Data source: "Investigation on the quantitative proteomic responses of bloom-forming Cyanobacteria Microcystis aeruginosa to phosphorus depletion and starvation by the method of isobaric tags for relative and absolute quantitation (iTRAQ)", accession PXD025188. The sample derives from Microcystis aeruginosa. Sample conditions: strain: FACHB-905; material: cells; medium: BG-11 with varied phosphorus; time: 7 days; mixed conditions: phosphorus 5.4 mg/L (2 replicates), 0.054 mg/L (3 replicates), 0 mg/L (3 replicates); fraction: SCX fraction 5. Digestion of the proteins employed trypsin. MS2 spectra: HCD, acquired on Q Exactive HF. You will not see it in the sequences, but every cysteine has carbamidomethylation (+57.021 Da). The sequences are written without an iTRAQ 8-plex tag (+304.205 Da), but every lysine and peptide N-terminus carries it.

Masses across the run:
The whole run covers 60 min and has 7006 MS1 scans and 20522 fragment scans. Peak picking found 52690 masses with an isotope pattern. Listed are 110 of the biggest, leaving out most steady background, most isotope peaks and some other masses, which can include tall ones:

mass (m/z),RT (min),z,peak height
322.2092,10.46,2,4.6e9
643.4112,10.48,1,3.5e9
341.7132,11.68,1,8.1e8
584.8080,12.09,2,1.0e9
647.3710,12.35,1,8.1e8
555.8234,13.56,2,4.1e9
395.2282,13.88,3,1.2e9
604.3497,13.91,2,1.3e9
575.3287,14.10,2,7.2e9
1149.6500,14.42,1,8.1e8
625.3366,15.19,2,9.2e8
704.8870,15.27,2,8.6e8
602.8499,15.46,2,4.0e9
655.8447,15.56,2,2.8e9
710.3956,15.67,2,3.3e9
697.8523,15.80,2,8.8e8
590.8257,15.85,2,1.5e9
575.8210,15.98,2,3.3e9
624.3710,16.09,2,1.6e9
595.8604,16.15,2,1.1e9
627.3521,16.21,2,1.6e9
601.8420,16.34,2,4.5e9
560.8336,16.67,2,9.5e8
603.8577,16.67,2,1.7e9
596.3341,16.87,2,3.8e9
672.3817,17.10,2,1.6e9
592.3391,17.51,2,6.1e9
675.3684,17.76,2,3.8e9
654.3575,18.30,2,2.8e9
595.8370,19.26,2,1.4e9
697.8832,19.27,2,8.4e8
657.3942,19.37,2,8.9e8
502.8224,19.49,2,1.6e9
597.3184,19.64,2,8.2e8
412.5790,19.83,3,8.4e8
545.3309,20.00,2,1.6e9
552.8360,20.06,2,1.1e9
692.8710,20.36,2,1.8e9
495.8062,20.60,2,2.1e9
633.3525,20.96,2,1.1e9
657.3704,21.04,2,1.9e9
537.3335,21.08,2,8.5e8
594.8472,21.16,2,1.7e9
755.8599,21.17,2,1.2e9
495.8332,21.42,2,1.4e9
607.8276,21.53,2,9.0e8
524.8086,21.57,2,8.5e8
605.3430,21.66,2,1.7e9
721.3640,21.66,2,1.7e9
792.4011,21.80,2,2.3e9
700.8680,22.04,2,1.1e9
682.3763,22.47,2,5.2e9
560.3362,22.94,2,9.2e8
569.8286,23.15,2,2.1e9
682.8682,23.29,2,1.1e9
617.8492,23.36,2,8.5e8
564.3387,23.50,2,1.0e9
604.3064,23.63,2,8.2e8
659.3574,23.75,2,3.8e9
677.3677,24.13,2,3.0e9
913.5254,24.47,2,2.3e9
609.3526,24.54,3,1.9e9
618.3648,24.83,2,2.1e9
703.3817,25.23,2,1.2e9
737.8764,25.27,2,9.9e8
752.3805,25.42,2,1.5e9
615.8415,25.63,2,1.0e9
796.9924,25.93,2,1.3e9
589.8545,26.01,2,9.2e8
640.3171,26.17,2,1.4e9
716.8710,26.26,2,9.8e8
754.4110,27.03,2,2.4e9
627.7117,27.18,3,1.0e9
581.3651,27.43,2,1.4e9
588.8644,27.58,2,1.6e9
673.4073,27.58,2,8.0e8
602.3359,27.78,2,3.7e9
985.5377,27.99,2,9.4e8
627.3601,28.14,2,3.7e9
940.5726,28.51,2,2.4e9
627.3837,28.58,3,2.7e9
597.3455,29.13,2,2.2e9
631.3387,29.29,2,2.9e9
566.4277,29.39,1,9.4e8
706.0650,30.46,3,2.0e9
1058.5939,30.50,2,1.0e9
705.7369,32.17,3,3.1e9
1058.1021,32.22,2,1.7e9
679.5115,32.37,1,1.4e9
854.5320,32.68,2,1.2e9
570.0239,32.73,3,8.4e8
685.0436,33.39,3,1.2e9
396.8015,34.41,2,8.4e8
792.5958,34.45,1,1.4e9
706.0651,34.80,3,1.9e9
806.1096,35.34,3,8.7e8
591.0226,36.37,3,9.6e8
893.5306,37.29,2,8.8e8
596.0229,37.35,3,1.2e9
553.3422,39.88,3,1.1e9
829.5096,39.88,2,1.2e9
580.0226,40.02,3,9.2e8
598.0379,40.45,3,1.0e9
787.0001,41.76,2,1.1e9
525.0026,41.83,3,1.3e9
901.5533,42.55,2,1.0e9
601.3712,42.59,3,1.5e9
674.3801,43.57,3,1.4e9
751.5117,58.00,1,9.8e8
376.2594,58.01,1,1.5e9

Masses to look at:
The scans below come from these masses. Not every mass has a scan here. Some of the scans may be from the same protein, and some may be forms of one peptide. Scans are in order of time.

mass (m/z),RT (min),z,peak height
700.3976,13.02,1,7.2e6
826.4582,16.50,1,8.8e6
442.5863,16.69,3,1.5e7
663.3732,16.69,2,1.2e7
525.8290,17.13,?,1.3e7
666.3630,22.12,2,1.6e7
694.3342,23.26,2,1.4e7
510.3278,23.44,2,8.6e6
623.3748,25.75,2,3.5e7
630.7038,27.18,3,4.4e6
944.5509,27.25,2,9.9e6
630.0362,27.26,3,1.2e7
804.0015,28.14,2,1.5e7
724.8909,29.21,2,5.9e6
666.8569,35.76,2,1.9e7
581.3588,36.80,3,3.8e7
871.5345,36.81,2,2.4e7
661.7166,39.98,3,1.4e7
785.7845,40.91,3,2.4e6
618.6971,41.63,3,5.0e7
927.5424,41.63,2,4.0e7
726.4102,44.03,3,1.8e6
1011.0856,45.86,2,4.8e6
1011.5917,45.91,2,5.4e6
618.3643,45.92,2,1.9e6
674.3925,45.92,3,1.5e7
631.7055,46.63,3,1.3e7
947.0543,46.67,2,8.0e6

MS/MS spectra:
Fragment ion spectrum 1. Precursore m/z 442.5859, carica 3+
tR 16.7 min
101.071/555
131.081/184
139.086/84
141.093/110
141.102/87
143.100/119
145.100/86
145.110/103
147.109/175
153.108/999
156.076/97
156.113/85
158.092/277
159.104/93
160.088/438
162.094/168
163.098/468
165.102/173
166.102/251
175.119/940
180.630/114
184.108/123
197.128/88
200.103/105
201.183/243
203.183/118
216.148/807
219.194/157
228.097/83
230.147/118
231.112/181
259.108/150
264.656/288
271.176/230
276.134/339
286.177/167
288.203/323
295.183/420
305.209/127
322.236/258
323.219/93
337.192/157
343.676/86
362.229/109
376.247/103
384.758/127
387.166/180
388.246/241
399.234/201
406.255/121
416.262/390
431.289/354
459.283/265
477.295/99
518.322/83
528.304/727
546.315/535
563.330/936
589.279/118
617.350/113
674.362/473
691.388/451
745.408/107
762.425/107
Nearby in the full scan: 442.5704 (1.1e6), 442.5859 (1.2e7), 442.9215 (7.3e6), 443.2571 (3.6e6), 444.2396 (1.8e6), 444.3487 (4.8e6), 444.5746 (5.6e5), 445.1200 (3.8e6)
Interpreted peaks: {"175.119": "y1+ +R", "288.203": "y2+ +I", "416.262": "y3+ +Q", "563.330": "y4+ +F", "691.388": "y5+ +Q", "762.425": "y6+ +A", "477.295": "b2+ +TA", "158.092": "y1-NH3+", "271.176": "y2-NH3+", "399.234": "y3-NH3+", "674.362": "y5-NH3+", "459.283": "b2-H2O+", "546.315": "b3-H2O+", "617.350": "b4-H2O+", "745.408": "b5-H2O+", "101.071": "immonium Q"}
Best match: TASAQFQIR, secure, 99%
Source protein: Beta sliding clamp (dnaN, B0JPW5)

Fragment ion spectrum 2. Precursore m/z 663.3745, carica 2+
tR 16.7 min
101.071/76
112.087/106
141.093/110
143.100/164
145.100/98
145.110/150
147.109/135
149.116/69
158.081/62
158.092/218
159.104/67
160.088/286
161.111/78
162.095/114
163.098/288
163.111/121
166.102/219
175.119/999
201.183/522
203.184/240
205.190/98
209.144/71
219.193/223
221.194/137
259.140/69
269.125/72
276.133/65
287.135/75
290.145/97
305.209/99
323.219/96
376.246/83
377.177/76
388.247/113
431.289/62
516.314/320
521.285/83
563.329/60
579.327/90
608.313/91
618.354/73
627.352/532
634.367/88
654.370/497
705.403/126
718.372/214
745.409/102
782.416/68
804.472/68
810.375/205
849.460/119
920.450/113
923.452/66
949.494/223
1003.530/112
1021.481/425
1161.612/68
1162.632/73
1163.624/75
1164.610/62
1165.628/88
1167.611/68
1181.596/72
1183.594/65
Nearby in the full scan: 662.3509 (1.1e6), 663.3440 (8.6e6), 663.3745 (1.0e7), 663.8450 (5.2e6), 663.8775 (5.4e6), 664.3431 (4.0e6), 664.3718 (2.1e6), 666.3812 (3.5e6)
Interpreted peaks: {"175.119": "y1+ +R", "563.329": "y4+ +FQI", "849.460": "y7+ +SAQ", "158.092": "y1-NH3+", "745.409": "b5-H2O+", "654.370": "prec-H2O++", "269.125": "SAQ-H2O internal", "287.135": "SAQ internal", "101.071": "immonium Q", "112.087": "immonium R-NH3"}
Best match: TASAQFQIR, probable, 90%
Source protein: Beta sliding clamp (dnaN, B0JPW5)

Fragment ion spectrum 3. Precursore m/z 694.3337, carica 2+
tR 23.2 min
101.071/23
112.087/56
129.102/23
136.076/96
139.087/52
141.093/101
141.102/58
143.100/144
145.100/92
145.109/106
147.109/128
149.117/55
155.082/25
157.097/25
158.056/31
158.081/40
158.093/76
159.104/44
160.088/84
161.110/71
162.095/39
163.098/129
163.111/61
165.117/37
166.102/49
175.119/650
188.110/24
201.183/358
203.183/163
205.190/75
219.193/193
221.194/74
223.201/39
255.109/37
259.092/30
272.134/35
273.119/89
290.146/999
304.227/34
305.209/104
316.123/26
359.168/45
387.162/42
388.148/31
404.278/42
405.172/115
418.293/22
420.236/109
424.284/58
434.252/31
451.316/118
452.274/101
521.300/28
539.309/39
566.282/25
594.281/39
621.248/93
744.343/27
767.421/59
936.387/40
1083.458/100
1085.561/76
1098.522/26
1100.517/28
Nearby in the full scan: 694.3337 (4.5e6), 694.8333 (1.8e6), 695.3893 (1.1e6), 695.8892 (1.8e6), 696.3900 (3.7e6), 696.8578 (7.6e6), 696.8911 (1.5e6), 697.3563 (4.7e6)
Interpreted peaks: {"175.119": "y1+ +R", "290.146": "y2+ +D", "405.172": "y3+ +N(+0.98)", "621.248": "y5+ +SE", "936.387": "y8+ +SLD", "452.274": "b1+ +F", "539.309": "b2+ +S", "767.421": "b4+ +LD", "1098.522": "b7+ +SEN(+0.98)", "158.093": "y1-NH3+", "272.134": "y2-H2O+", "273.119": "y2-NH3+", "387.162": "y3-H2O+", "388.148": "y3-NH3+", "521.300": "b2-H2O+", "424.284": "a1+", "112.087": "immonium R-NH3", "305.209": "intact tag"}
Best match: FSLDSEN(+0.98)DR, secure, 99%
Source protein: Beta sliding clamp (dnaN, B0JPW5)

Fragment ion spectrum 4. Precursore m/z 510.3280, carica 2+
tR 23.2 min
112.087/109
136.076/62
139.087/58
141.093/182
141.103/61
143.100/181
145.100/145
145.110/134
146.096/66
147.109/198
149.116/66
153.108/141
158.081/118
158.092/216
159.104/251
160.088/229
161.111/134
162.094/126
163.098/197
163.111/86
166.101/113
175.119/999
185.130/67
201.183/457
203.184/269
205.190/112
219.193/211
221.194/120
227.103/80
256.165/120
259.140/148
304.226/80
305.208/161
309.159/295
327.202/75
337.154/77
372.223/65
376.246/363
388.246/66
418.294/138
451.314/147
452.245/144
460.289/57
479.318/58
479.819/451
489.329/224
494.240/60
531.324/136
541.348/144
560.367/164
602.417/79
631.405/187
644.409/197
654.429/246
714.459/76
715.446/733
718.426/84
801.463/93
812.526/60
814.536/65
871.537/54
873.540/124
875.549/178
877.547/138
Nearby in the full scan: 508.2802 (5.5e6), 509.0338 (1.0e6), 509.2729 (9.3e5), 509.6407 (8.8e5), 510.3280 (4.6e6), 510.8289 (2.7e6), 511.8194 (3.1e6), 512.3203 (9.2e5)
Interpreted peaks: {"175.119": "y1+ +R", "460.289": "y4+ +LAT", "531.324": "y5+ +A", "644.409": "y6+ +I", "376.246": "b1+ +A", "489.329": "b2+ +I", "560.367": "b3+ +A", "158.092": "y1-NH3+", "259.140": "y2-NH3+", "256.165": "ALA internal", "112.087": "immonium R-NH3"}
Best match: AIALATR, probable, 90%
Source protein: Thylakoid membrane protein (MAE_26040, B0JIC8)

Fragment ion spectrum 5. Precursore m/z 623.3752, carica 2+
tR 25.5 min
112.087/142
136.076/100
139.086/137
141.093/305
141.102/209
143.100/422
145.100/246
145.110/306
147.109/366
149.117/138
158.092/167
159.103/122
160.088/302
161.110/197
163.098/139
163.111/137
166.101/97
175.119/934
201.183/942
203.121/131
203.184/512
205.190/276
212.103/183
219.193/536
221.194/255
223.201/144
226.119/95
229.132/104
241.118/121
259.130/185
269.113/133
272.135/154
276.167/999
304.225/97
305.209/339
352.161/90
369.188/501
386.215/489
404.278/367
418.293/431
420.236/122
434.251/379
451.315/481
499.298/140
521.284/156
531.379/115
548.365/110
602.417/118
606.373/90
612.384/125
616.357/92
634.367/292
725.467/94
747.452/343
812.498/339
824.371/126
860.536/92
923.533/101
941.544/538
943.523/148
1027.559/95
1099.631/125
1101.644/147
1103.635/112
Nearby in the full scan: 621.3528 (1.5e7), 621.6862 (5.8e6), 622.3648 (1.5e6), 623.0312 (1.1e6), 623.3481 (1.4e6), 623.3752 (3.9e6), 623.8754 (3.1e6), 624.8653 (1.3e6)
Interpreted peaks: {"175.119": "y1+ +R", "386.215": "y3+ +PN", "499.298": "y4+ +I", "612.384": "y5+ +L", "725.467": "y6+ +L", "812.498": "y7+ +S", "434.251": "b1+ +E", "521.284": "b2+ +S", "634.367": "b3+ +L", "747.452": "b4+ +L", "860.536": "b5+ +I", "158.092": "y1-NH3+", "272.135": "y2-NH3+", "369.188": "y3-NH3+", "616.357": "b3-H2O+", "606.373": "a3+", "112.087": "immonium R-NH3", "305.209": "intact tag"}
Best match: ESLLIPNR, secure, 99%
Source protein: Phytase-like domain-containing protein (MAE_59000, B0JJ14)

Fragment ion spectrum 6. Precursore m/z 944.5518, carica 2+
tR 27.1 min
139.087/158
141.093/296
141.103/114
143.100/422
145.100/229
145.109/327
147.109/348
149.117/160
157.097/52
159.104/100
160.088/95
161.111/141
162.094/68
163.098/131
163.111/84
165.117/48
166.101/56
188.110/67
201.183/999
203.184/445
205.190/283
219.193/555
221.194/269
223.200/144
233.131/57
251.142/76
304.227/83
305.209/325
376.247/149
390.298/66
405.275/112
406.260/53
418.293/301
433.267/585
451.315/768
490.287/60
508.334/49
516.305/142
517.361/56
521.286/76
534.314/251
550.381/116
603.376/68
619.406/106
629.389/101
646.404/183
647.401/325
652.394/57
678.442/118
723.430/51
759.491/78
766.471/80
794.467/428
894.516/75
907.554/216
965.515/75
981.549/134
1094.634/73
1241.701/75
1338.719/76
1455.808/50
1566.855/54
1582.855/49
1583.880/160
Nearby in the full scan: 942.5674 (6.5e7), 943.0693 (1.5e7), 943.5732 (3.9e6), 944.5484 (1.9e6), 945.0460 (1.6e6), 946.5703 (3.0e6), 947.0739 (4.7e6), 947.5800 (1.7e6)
Interpreted peaks: {"451.315": "y1+ +K", "550.381": "y2+ +V", "678.442": "y4+ +GA", "894.516": "y6+ +SE", "981.549": "y7+ +S", "1094.634": "y8+ +I", "1241.701": "y9+ +F", "1455.808": "y11+ +TL", "433.267": "b1+ +Q", "534.314": "b2+ +T", "647.401": "b3+ +L", "794.467": "b4+ +F", "907.554": "b5+ +I", "1338.719": "b10+", "516.305": "b2-H2O+", "629.389": "b3-H2O+", "405.275": "a1+", "619.406": "a3+", "766.471": "a4+", "305.209": "intact tag"}
Best match: QTLFISSEGAVK, secure, 99%
Source protein: Phytase-like domain-containing protein (MAE_59000, B0JJ14)

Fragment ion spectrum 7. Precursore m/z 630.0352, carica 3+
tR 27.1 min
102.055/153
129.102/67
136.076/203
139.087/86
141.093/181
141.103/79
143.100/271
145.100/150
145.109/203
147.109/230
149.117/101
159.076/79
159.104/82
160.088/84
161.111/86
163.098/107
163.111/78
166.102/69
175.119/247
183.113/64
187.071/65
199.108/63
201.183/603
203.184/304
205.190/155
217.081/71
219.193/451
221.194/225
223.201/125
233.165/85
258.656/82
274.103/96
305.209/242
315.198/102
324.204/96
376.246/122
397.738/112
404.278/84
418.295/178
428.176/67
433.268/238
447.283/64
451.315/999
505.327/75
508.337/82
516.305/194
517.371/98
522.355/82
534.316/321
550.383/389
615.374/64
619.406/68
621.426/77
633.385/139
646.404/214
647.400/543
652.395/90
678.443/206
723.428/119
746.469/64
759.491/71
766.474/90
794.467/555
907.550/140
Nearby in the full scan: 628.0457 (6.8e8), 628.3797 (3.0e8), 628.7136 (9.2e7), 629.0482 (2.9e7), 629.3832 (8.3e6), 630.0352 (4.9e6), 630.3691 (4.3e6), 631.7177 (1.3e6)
The same neutral mass as scan 6, in a different charge state and at about the same time. The peaks in common include that scan's b1+, b2+, b3+, b4+, b5+, y1+, y2+ and y4+.
Interpreted peaks: {"451.315": "y1+ +K", "550.383": "y2+ +V", "621.426": "y3+ +A", "678.443": "y4+ +G", "433.268": "b1+ +Q", "534.316": "b2+ +T", "647.400": "b3+ +L", "794.467": "b4+ +F", "907.550": "b5+ +I", "516.305": "b2-H2O+", "619.406": "a3+", "766.474": "a4+", "274.103": "SEG internal", "102.055": "immonium E", "305.209": "intact tag"}
Best match: QTLFISSEGAVK, secure, 99%
Source protein: Phytase-like domain-containing protein (MAE_59000, B0JJ14)

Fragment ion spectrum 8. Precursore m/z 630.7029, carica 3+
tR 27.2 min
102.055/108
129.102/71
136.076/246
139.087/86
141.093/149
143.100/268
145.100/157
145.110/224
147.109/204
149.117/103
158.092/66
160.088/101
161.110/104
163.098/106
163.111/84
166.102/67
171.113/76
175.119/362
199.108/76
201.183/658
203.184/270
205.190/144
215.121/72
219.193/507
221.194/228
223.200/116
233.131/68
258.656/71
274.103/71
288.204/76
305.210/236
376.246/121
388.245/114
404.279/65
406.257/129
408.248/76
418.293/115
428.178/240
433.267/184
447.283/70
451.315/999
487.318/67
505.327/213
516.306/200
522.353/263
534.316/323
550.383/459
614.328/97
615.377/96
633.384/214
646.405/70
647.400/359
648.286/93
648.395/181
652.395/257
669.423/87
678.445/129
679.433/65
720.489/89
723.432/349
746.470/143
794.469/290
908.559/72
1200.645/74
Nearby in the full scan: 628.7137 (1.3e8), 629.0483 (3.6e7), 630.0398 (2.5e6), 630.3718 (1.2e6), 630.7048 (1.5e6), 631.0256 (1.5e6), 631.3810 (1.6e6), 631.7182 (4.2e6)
Interpreted peaks: {"451.315": "y1+ +K", "550.383": "y2+ +V", "678.445": "y4+ +GA", "433.267": "b1+ +Q", "534.316": "b2+ +T", "647.400": "b3+ +L", "794.469": "b4+ +F", "516.306": "b2-H2O+", "274.103": "SEG internal", "102.055": "immonium E", "305.210": "intact tag"}
Best match: QTLFISSEGAVK at M+2, secure, 99%
Source protein: Phytase-like domain-containing protein (MAE_59000, B0JJ14)

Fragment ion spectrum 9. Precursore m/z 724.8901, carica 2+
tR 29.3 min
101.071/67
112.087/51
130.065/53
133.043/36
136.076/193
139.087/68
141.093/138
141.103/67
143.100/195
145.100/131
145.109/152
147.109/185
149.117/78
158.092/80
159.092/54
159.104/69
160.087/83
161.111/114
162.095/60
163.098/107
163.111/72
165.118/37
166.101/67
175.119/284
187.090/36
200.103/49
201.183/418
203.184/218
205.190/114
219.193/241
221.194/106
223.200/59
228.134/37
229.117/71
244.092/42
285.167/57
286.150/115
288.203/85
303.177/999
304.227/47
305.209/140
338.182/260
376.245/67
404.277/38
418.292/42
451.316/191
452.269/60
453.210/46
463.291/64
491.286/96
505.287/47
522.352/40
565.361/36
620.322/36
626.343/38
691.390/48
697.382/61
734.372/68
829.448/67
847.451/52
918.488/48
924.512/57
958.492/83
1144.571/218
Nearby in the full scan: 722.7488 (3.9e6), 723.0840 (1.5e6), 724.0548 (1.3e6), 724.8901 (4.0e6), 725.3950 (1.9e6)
Interpreted peaks: {"175.119": "y1+ +R", "303.177": "y2+ +Q", "829.448": "y7+", "958.492": "y8+ +E", "491.286": "b1+ +W", "620.322": "b2+ +E", "734.372": "b3+ +N", "847.451": "b4+ +L", "918.488": "b5+ +A", "158.092": "y1-NH3+", "285.167": "y2-H2O+", "286.150": "y2-NH3+", "697.382": "y6-H2O+", "463.291": "a1+", "101.071": "immonium Q", "112.087": "immonium R-NH3", "159.092": "immonium W", "305.209": "intact tag"}
Best match: WENLAIDQR, secure, 99%
Source protein: Thylakoid membrane protein (MAE_26040, B0JIC8)

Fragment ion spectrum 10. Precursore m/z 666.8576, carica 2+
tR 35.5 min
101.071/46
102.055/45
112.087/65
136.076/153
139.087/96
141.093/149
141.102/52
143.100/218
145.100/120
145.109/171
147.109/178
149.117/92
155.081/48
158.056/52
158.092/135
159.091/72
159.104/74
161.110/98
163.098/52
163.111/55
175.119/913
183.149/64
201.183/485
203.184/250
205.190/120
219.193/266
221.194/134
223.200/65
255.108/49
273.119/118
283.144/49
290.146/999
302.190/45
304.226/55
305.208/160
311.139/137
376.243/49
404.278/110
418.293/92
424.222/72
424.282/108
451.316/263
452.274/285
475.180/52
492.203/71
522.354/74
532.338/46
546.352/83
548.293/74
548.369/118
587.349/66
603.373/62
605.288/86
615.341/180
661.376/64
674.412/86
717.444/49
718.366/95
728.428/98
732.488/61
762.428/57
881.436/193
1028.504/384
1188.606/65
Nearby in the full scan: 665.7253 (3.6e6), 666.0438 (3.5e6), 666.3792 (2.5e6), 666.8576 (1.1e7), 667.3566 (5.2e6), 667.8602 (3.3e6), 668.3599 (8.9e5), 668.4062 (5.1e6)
Interpreted peaks: {"175.119": "y1+ +R", "290.146": "y2+ +D", "492.203": "y4+ +SD", "605.288": "y5+ +L", "718.366": "y6+ +L", "881.436": "y7+ +Y", "615.341": "b2+ +FY", "728.428": "b3+ +L", "158.092": "y1-NH3+", "273.119": "y2-NH3+", "475.180": "y4-NH3+", "424.282": "a1+", "587.349": "a2+", "112.087": "immonium R-NH3", "136.076": "immonium Y"}
Best match: FYLLSDDR, secure, 99%
Source protein: Phytase-like domain-containing protein (MAE_59000, B0JJ14)

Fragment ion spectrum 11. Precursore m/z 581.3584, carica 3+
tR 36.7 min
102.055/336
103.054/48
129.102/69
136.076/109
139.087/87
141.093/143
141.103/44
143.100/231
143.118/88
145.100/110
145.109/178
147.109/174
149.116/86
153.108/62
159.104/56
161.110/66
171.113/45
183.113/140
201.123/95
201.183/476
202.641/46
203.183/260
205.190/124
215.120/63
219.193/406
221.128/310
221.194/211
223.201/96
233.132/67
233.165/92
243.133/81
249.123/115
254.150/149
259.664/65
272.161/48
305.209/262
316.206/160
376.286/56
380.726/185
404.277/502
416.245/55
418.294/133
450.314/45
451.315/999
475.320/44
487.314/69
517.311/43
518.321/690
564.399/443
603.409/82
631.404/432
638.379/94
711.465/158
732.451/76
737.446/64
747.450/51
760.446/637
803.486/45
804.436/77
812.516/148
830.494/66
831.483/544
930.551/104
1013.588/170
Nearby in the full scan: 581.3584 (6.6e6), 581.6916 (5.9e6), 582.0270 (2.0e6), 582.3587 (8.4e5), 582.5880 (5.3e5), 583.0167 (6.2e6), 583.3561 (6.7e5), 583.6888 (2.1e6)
Interpreted peaks: {"451.315": "y1+ +K", "564.399": "y2+ +L", "711.465": "y3+ +F", "812.516": "y4+ +T", "404.277": "b1+ +V", "518.321": "b2+ +N", "631.404": "b3+ +L", "760.446": "b4+ +E", "831.483": "b5+ +A", "930.551": "b6+ +V", "1013.588": "b7-H2O+", "376.286": "a1+", "603.409": "a3+", "732.451": "a4+", "803.486": "a5+", "143.118": "AV-CO internal", "171.113": "AV internal", "183.113": "VT-H2O internal", "201.123": "VT internal", "221.128": "TF-CO internal", "243.133": "LE internal", "249.123": "TF internal", "254.150": "AVT-H2O internal", "272.161": "AVT internal", "102.055": "immonium E", "305.209": "intact tag"}
Best match: VNLEAVTFLK, secure, 99%
Source protein: Phytase-like domain-containing protein (MAE_59000, B0JJ14)

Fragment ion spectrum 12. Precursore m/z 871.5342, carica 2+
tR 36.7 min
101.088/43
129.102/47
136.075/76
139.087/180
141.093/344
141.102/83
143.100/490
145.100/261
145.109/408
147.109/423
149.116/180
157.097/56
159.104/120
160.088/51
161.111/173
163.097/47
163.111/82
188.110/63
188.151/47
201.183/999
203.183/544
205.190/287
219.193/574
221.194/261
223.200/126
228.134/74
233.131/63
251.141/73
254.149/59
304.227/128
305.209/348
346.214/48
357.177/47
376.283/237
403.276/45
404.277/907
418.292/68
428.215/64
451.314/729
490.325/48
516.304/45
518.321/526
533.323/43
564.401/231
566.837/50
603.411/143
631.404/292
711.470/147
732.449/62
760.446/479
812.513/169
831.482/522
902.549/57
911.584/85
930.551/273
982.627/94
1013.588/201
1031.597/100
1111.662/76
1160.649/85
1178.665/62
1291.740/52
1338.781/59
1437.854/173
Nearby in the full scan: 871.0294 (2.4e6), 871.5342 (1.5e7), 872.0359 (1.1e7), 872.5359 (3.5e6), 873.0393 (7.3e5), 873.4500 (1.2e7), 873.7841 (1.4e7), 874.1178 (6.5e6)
The same neutral mass as scan 11, at another charge and at about the same time. The peaks in common include that scan's b3+, b4+, b5+, b6+, y1+, y2+, y3+ and y4+.
Interpreted peaks: {"451.314": "y1+ +K", "564.401": "y2+ +L", "711.470": "y3+ +F", "812.513": "y4+ +T", "911.584": "y5+ +V", "982.627": "y6+ +A", "1111.662": "y7+ +E", "1338.781": "y9+ +NL", "404.277": "b1+ +V", "518.321": "b2+ +N", "631.404": "b3+ +L", "760.446": "b4+ +E", "831.482": "b5+ +A", "930.551": "b6+ +V", "1031.597": "b7+ +T", "1178.665": "b8+ +F", "1291.740": "b9+ +L", "1013.588": "b7-H2O+", "1160.649": "b8-H2O+", "376.283": "a1+", "490.325": "a2+", "603.411": "a3+", "732.449": "a4+", "902.549": "a6+", "228.134": "NL internal", "357.177": "NLE internal", "428.215": "NLEA internal", "305.209": "intact tag"}
Best match: VNLEAVTFLK, secure, 99%
Source protein: Phytase-like domain-containing protein (MAE_59000, B0JJ14)

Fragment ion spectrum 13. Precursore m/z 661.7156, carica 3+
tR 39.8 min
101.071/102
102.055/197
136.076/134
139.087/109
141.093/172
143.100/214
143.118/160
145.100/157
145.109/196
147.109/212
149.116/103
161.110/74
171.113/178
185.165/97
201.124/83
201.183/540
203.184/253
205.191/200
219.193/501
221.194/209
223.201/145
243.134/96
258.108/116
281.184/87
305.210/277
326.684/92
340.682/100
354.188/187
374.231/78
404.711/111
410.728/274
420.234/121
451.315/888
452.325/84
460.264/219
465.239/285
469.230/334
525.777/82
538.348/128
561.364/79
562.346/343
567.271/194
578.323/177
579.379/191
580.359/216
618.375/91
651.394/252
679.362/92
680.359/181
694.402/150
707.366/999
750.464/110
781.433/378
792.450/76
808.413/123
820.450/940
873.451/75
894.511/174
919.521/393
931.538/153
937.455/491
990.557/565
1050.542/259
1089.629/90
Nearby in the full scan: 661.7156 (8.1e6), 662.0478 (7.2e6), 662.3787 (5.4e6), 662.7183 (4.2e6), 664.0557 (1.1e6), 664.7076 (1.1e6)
Interpreted peaks: {"451.315": "y1+ +K", "579.379": "y2+ +Q", "694.402": "y3+ +D", "781.433": "y4+ +S", "894.511": "y5+ +L", "465.239": "b1+ +C", "578.323": "b2+ +L", "707.366": "b3+ +E", "820.450": "b4+ +L", "919.521": "b5+ +V", "990.557": "b6+ +A", "1089.629": "b7+ +V", "561.364": "y2-H2O+", "562.346": "y2-NH3+", "679.362": "a3+", "792.450": "a4+", "101.071": "immonium Q", "102.055": "immonium E", "305.210": "intact tag"}
Best match: CLELVAVLSDQK, secure, 99%
Source protein: Beta sliding clamp (dnaN, B0JPW5)
Looks chimeric with: M(+15.99)DLQELLAVAEK, charge 3, m/z 662.04; its peaks: b2+ 567.271, y2+ 580.359, y3+ 651.394, b3+ 680.359, y4+ 750.464, b4+ 808.413, b5+ 937.455, b6+ 1050.542

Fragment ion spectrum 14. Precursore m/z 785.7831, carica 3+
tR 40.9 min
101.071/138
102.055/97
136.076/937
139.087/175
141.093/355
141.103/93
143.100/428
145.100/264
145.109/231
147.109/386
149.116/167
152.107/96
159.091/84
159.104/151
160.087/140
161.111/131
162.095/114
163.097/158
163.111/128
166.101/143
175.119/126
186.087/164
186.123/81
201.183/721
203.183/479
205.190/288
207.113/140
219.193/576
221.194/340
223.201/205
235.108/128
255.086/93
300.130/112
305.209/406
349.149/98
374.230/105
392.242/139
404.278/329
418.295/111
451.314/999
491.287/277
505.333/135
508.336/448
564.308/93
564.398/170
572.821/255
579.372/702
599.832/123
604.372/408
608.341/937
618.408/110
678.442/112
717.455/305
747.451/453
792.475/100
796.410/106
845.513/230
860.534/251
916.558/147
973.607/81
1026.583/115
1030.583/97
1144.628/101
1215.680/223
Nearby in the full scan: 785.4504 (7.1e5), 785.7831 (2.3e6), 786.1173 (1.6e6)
Interpreted peaks: {"451.314": "y1+ +K", "508.336": "y2+ +G", "579.372": "y3+ +A", "678.442": "y4+ +V", "792.475": "y5+ +N", "1026.583": "y7+ +YA", "491.287": "b1+ +W", "604.372": "b2+ +L", "717.455": "b3+ +L", "845.513": "b4+ +Q", "916.558": "b5+ +A", "1030.583": "b6+ +N", "1144.628": "b7+ +N", "1215.680": "b8+ +A", "300.130": "ANN internal", "349.149": "YAN internal", "101.071": "immonium Q", "136.076": "immonium Y", "159.091": "immonium W", "305.209": "intact tag"}
Best match: WLLQANNAIYANVAGK at M+1, secure, 99%
Source protein: S-layer region-like (MAE_31270, B0JL10)

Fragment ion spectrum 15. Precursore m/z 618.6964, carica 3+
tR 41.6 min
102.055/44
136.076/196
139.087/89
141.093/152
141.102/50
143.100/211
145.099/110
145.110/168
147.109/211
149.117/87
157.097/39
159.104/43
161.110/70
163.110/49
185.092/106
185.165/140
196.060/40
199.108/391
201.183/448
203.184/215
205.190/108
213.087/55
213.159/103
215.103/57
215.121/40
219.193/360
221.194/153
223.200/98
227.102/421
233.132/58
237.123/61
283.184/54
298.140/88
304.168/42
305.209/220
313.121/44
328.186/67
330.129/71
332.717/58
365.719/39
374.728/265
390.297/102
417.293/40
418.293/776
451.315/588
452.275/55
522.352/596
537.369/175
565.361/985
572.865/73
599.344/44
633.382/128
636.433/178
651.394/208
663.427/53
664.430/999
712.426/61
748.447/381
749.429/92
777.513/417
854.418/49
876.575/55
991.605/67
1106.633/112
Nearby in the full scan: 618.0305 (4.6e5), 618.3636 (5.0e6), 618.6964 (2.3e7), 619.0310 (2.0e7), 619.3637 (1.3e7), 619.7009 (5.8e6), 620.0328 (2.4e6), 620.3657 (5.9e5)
Interpreted peaks: {"451.315": "y1+ +K", "522.352": "y2+ +A", "651.394": "y3+ +E", "748.447": "y4+ +P", "374.728": "y4++", "418.293": "b1+ +L", "565.361": "b2+ +F", "664.430": "b3+ +V", "777.513": "b4+ +L", "876.575": "b5+ +V", "991.605": "b6+ +D", "1106.633": "b7+ +D", "633.382": "y3-H2O+", "365.719": "y4-H2O++", "390.297": "a1+", "537.369": "a2+", "636.433": "a3+", "185.092": "DP-CO internal", "185.165": "VL-CO internal", "199.108": "PE-CO internal", "213.087": "DP internal", "213.159": "VL internal", "215.103": "VD internal", "227.102": "PE internal", "298.140": "PEA internal", "328.186": "LVD internal", "330.129": "VDD internal", "102.055": "immonium E", "305.209": "intact tag"}
Best match: LFVLVDDPEAK, secure, 99%
Source protein: UDP-N-acetylmuramoyl-tripeptide--D-alanyl-D-alanine ligase (murF, B0JGD5)

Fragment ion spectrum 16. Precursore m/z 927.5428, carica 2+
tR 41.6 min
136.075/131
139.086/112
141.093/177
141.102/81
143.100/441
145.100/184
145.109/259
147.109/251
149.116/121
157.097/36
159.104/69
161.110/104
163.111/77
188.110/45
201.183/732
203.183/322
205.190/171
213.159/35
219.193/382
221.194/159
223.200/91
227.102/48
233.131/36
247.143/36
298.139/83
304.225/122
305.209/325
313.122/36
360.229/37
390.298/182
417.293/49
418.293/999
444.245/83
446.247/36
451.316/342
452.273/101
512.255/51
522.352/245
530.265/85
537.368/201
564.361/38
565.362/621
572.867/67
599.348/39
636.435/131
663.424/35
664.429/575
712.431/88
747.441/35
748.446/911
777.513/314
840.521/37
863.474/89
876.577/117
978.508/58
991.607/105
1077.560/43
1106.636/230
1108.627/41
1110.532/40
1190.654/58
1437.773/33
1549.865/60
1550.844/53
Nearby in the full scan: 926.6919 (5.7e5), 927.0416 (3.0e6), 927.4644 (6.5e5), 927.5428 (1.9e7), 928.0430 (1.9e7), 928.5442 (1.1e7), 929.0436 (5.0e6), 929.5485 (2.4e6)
Same neutral mass as scan 15, in a different charge state and at about the same time. Shared peaks include that scan's b3+, b4+, b5+, b6+, b7+, y1+, y2+ and y4+.
Interpreted peaks: {"451.316": "y1+ +K", "522.352": "y2+ +A", "748.446": "y4+ +PE", "863.474": "y5+ +D", "1077.560": "y7+ +VD", "1190.654": "y8+ +L", "418.293": "b1+ +L", "565.362": "b2+ +F", "664.429": "b3+ +V", "777.513": "b4+ +L", "876.577": "b5+ +V", "991.607": "b6+ +D", "1106.636": "b7+ +D", "390.298": "a1+", "537.368": "a2+", "636.435": "a3+", "213.159": "VL internal", "227.102": "PE internal", "247.143": "FV internal", "298.139": "PEA internal", "360.229": "FVL internal", "305.209": "intact tag"}
Best match: LFVLVDDPEAK, secure, 99%
Source protein: UDP-N-acetylmuramoyl-tripeptide--D-alanyl-D-alanine ligase (murF, B0JGD5)

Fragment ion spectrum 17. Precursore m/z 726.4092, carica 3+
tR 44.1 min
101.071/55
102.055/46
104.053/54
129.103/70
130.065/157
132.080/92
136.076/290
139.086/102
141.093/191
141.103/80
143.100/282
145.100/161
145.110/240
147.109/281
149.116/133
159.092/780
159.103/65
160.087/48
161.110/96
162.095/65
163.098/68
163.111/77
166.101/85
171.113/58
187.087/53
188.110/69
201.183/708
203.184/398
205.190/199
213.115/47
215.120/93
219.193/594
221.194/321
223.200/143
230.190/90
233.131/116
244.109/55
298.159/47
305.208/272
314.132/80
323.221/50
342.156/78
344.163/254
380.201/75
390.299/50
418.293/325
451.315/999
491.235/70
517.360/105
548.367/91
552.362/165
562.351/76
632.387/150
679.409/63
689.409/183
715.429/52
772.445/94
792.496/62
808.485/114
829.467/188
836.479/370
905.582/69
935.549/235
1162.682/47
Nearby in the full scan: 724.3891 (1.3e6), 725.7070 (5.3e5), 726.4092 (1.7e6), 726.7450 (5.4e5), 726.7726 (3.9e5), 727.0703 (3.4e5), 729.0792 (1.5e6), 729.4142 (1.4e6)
Interpreted peaks: {"451.315": "y1+ +K", "552.362": "y2+ +T", "715.429": "y3+ +Y", "772.445": "y4+ +G", "829.467": "y5+ +G", "418.293": "b1+ +I", "517.360": "b2+ +V", "632.387": "b3+ +D", "689.409": "b4+ +G", "836.479": "b5+ +F", "935.549": "b6+ +V", "1162.682": "b9+ +LGG", "390.299": "a1+", "808.485": "a5+", "136.076": "immonium Y", "159.092": "immonium W", "305.208": "intact tag"}
Best match: IVDGFVLGGWGGYTK, secure, 99%
Source protein: Porin type major outer membrane protein (MAE_10010, B0JRS3)

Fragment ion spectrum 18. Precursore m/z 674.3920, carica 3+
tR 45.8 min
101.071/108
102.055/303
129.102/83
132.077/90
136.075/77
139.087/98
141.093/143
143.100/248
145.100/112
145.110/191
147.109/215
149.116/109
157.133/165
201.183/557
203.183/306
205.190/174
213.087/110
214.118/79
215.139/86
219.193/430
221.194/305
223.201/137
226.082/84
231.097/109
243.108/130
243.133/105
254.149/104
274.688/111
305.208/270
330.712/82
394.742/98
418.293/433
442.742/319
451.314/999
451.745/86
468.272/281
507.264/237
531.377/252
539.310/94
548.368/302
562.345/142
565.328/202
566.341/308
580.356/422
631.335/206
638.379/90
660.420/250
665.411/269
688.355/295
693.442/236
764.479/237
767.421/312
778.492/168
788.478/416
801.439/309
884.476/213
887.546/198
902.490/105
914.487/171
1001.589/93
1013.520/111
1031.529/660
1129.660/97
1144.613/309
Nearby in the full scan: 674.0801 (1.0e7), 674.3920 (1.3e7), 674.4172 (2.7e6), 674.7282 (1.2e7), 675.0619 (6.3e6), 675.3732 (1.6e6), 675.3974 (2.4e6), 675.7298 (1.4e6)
Interpreted peaks: {"451.314": "y1+ +K", "580.356": "y2+ +E", "693.442": "y3+ +L", "764.479": "y4+ +A", "468.272": "b1+ +Y", "631.335": "b2+ +Y", "688.355": "b3+ +G", "801.439": "b4+ +L", "902.490": "b5+ +T", "1031.529": "b6+ +E", "1144.613": "b7+ +L", "562.345": "y2-H2O+", "884.476": "b5-H2O+", "1013.520": "b6-H2O+", "102.055": "immonium E", "136.075": "immonium Y", "305.208": "intact tag"}
Best match: YYGLTELLALEK, probable, 90%
Source protein: Phytase-like domain-containing protein (MAE_59000, B0JJ14)

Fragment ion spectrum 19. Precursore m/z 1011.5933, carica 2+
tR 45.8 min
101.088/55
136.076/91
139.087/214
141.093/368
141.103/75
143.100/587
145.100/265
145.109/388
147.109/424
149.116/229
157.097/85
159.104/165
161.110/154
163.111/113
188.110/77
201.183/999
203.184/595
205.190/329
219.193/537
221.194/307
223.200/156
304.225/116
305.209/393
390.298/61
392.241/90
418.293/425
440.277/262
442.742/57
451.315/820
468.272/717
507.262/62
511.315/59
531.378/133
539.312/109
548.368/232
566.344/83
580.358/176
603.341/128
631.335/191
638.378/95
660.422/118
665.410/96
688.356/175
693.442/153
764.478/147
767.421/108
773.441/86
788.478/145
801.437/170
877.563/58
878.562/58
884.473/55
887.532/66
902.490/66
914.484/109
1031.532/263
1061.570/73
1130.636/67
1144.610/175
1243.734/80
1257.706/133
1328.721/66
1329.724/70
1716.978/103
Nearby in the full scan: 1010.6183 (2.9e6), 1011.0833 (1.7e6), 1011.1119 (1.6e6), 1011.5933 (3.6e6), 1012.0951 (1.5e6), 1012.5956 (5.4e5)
Interpreted peaks: {"451.315": "y1+ +K", "580.358": "y2+ +E", "693.442": "y3+ +L", "764.478": "y4+ +A", "877.563": "y5+ +L", "468.272": "b1+ +Y", "631.335": "b2+ +Y", "688.356": "b3+ +G", "801.437": "b4+ +L", "902.490": "b5+ +T", "1031.532": "b6+ +E", "1144.610": "b7+ +L", "1257.706": "b8+ +L", "1328.721": "b9+ +A", "884.473": "b5-H2O+", "440.277": "a1+", "603.341": "a2+", "773.441": "a4+", "136.076": "immonium Y", "305.209": "intact tag", "878.562": "y5+ 13C", "1329.724": "b9+ 13C"}
Best match: YYGLTELLALEK at M+1, secure, 99%
Source protein: Phytase-like domain-containing protein (MAE_59000, B0JJ14)

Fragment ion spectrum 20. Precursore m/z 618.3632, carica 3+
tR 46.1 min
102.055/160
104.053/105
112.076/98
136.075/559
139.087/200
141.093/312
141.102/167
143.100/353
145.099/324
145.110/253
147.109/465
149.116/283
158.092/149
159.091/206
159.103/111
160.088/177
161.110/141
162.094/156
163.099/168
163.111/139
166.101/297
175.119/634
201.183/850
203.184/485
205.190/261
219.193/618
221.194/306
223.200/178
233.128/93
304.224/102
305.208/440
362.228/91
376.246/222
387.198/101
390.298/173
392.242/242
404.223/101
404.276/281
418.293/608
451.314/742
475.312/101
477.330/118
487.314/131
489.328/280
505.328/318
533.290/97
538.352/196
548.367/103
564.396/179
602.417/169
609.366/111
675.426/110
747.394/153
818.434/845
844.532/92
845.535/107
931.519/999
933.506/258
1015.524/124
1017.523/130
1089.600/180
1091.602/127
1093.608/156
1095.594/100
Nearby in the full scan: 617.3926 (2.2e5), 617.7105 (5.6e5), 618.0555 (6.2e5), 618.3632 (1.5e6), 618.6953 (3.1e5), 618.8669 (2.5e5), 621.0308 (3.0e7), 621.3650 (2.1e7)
Interpreted peaks: no ion series assigned
Best match: no reliable match

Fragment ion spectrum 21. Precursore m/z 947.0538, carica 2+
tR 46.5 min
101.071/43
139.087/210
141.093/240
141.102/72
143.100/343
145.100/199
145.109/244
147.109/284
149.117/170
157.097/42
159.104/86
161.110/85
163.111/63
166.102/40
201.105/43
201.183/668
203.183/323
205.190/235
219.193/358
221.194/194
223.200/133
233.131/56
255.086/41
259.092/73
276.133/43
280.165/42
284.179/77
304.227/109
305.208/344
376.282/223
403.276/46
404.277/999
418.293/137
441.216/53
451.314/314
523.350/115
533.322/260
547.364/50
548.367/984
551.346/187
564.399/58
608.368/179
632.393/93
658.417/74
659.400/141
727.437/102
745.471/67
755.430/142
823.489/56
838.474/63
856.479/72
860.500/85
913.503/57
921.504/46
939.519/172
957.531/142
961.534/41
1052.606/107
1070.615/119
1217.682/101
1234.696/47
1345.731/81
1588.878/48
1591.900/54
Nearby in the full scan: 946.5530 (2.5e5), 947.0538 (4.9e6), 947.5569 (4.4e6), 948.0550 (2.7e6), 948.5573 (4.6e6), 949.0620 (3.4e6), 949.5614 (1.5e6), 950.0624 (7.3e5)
Interpreted peaks: {"451.314": "y1+ +K", "548.367": "y2+ +P", "823.489": "y4+ +FQ", "404.277": "b1+ +V", "551.346": "b2+ +F", "608.368": "b3+ +G", "755.430": "b4+ +F", "856.479": "b5+ +T", "957.531": "b6+ +T", "1070.615": "b7+ +L", "1217.682": "b8+ +F", "1345.731": "b9+ +Q", "658.417": "y3-H2O+", "659.400": "y3-NH3+", "838.474": "b5-H2O+", "939.519": "b6-H2O+", "1052.606": "b7-H2O+", "376.282": "a1+", "523.350": "a2+", "727.437": "a4+", "276.133": "FQ internal", "101.071": "immonium Q", "305.208": "intact tag"}
Best match: VFGFTTLFQPK, secure, 99%
Source protein: S-layer region-like (MAE_31270, B0JL10)

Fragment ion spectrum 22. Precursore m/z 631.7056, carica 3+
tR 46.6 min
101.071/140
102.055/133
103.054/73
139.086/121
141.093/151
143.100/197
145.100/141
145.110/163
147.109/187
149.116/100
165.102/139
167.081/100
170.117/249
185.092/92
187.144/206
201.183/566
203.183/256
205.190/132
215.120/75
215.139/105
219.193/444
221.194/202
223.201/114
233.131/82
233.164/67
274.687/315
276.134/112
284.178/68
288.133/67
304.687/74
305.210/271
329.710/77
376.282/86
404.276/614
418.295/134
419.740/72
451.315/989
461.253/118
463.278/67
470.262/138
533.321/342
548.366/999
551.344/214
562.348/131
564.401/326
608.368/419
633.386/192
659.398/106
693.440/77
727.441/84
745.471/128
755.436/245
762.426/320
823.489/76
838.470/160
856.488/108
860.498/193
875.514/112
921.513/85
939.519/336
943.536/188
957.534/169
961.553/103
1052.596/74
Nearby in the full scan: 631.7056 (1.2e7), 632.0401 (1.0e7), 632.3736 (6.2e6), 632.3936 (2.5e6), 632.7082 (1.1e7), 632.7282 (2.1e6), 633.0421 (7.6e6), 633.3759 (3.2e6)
The same neutral mass as scan 21, at another charge and at about the same time. The peaks in common include scan 21's b2+, b3+, b4+, b5+, b6+, y1+, y2+ and y4+.
Interpreted peaks: {"451.315": "y1+ +K", "548.366": "y2+ +P", "274.687": "y2++", "823.489": "y4+ +FQ", "404.276": "b1+ +V", "551.344": "b2+ +F", "608.368": "b3+ +G", "755.436": "b4+ +F", "856.488": "b5+ +T", "957.534": "b6+ +T", "659.398": "y3-NH3+", "838.470": "b5-H2O+", "939.519": "b6-H2O+", "1052.596": "b7-H2O+", "376.282": "a1+", "727.441": "a4+", "101.071": "immonium Q", "305.210": "intact tag"}
Best match: VFGFTTLFQPK, secure, 99%
Source protein: S-layer region-like (MAE_31270, B0JL10)

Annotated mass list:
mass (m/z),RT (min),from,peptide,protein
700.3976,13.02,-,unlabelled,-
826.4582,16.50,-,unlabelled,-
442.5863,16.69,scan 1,TASAQFQIR,dnaN
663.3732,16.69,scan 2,TASAQFQIR,dnaN
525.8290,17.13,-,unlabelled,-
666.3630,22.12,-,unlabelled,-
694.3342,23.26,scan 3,FSLDSEN(+0.98)DR,dnaN
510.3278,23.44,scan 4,AIALATR,Thylakoid membrane protein (B0JIC8)
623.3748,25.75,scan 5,ESLLIPNR,Phytase-like domain-containing protein (B0JJ14)
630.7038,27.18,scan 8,QTLFISSEGAVK at M+2,Phytase-like domain-containing protein (B0JJ14)
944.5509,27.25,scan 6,QTLFISSEGAVK,Phytase-like domain-containing protein (B0JJ14)
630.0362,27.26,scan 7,QTLFISSEGAVK,Phytase-like domain-containing protein (B0JJ14)
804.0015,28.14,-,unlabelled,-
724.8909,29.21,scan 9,WENLAIDQR,Thylakoid membrane protein (B0JIC8)
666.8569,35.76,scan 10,FYLLSDDR,Phytase-like domain-containing protein (B0JJ14)
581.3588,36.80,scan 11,VNLEAVTFLK,Phytase-like domain-containing protein (B0JJ14)
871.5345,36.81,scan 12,VNLEAVTFLK,Phytase-like domain-containing protein (B0JJ14)
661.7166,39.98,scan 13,CLELVAVLSDQK,dnaN
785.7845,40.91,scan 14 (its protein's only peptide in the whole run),WLLQANNAIYANVAGK at M+1,S-layer region-like (B0JL10) (rests on one peptide)
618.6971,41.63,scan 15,LFVLVDDPEAK,murF
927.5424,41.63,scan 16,LFVLVDDPEAK,murF
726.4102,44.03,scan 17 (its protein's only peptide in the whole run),IVDGFVLGGWGGYTK,Porin type major outer membrane protein (B0JRS3) (rests on one peptide)
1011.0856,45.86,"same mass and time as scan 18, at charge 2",YYGLTELLALEK,Phytase-like domain-containing protein (B0JJ14)
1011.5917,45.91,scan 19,YYGLTELLALEK at M+1,Phytase-like domain-containing protein (B0JJ14)
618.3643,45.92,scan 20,unlabelled,-
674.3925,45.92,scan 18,YYGLTELLALEK,Phytase-like domain-containing protein (B0JJ14)
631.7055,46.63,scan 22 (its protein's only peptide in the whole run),VFGFTTLFQPK,S-layer region-like (B0JL10) (rests on one peptide)
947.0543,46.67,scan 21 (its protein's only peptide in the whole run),VFGFTTLFQPK,S-layer region-like (B0JL10) (rests on one peptide)

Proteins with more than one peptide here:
- Scans 1, 2, 3 and 13: 3 peptides of Beta sliding clamp (dnaN, B0JPW5). These scans cover residues 108-116, 278-289 and 295-303 of its 382 residues.
- Scans 4 and 9: 2 peptides of Thylakoid membrane protein (MAE_26040, B0JIC8). These scans cover residues 63-71 and 150-156 of its 216 residues.
- Scans 5, 6, 7, 8, 10, 11, 12, 18 and 19: 5 peptides of Phytase-like domain-containing protein (MAE_59000, B0JJ14). These scans cover residues 40-47, 70-79, 102-113, 131-138 and 228-239 of its 346 residues.
- Scans 14, 21 and 22: 2 peptides of S-layer region-like (MAE_31270, B0JL10). These scans cover residues 221-236 and 351-361 of its 400 residues.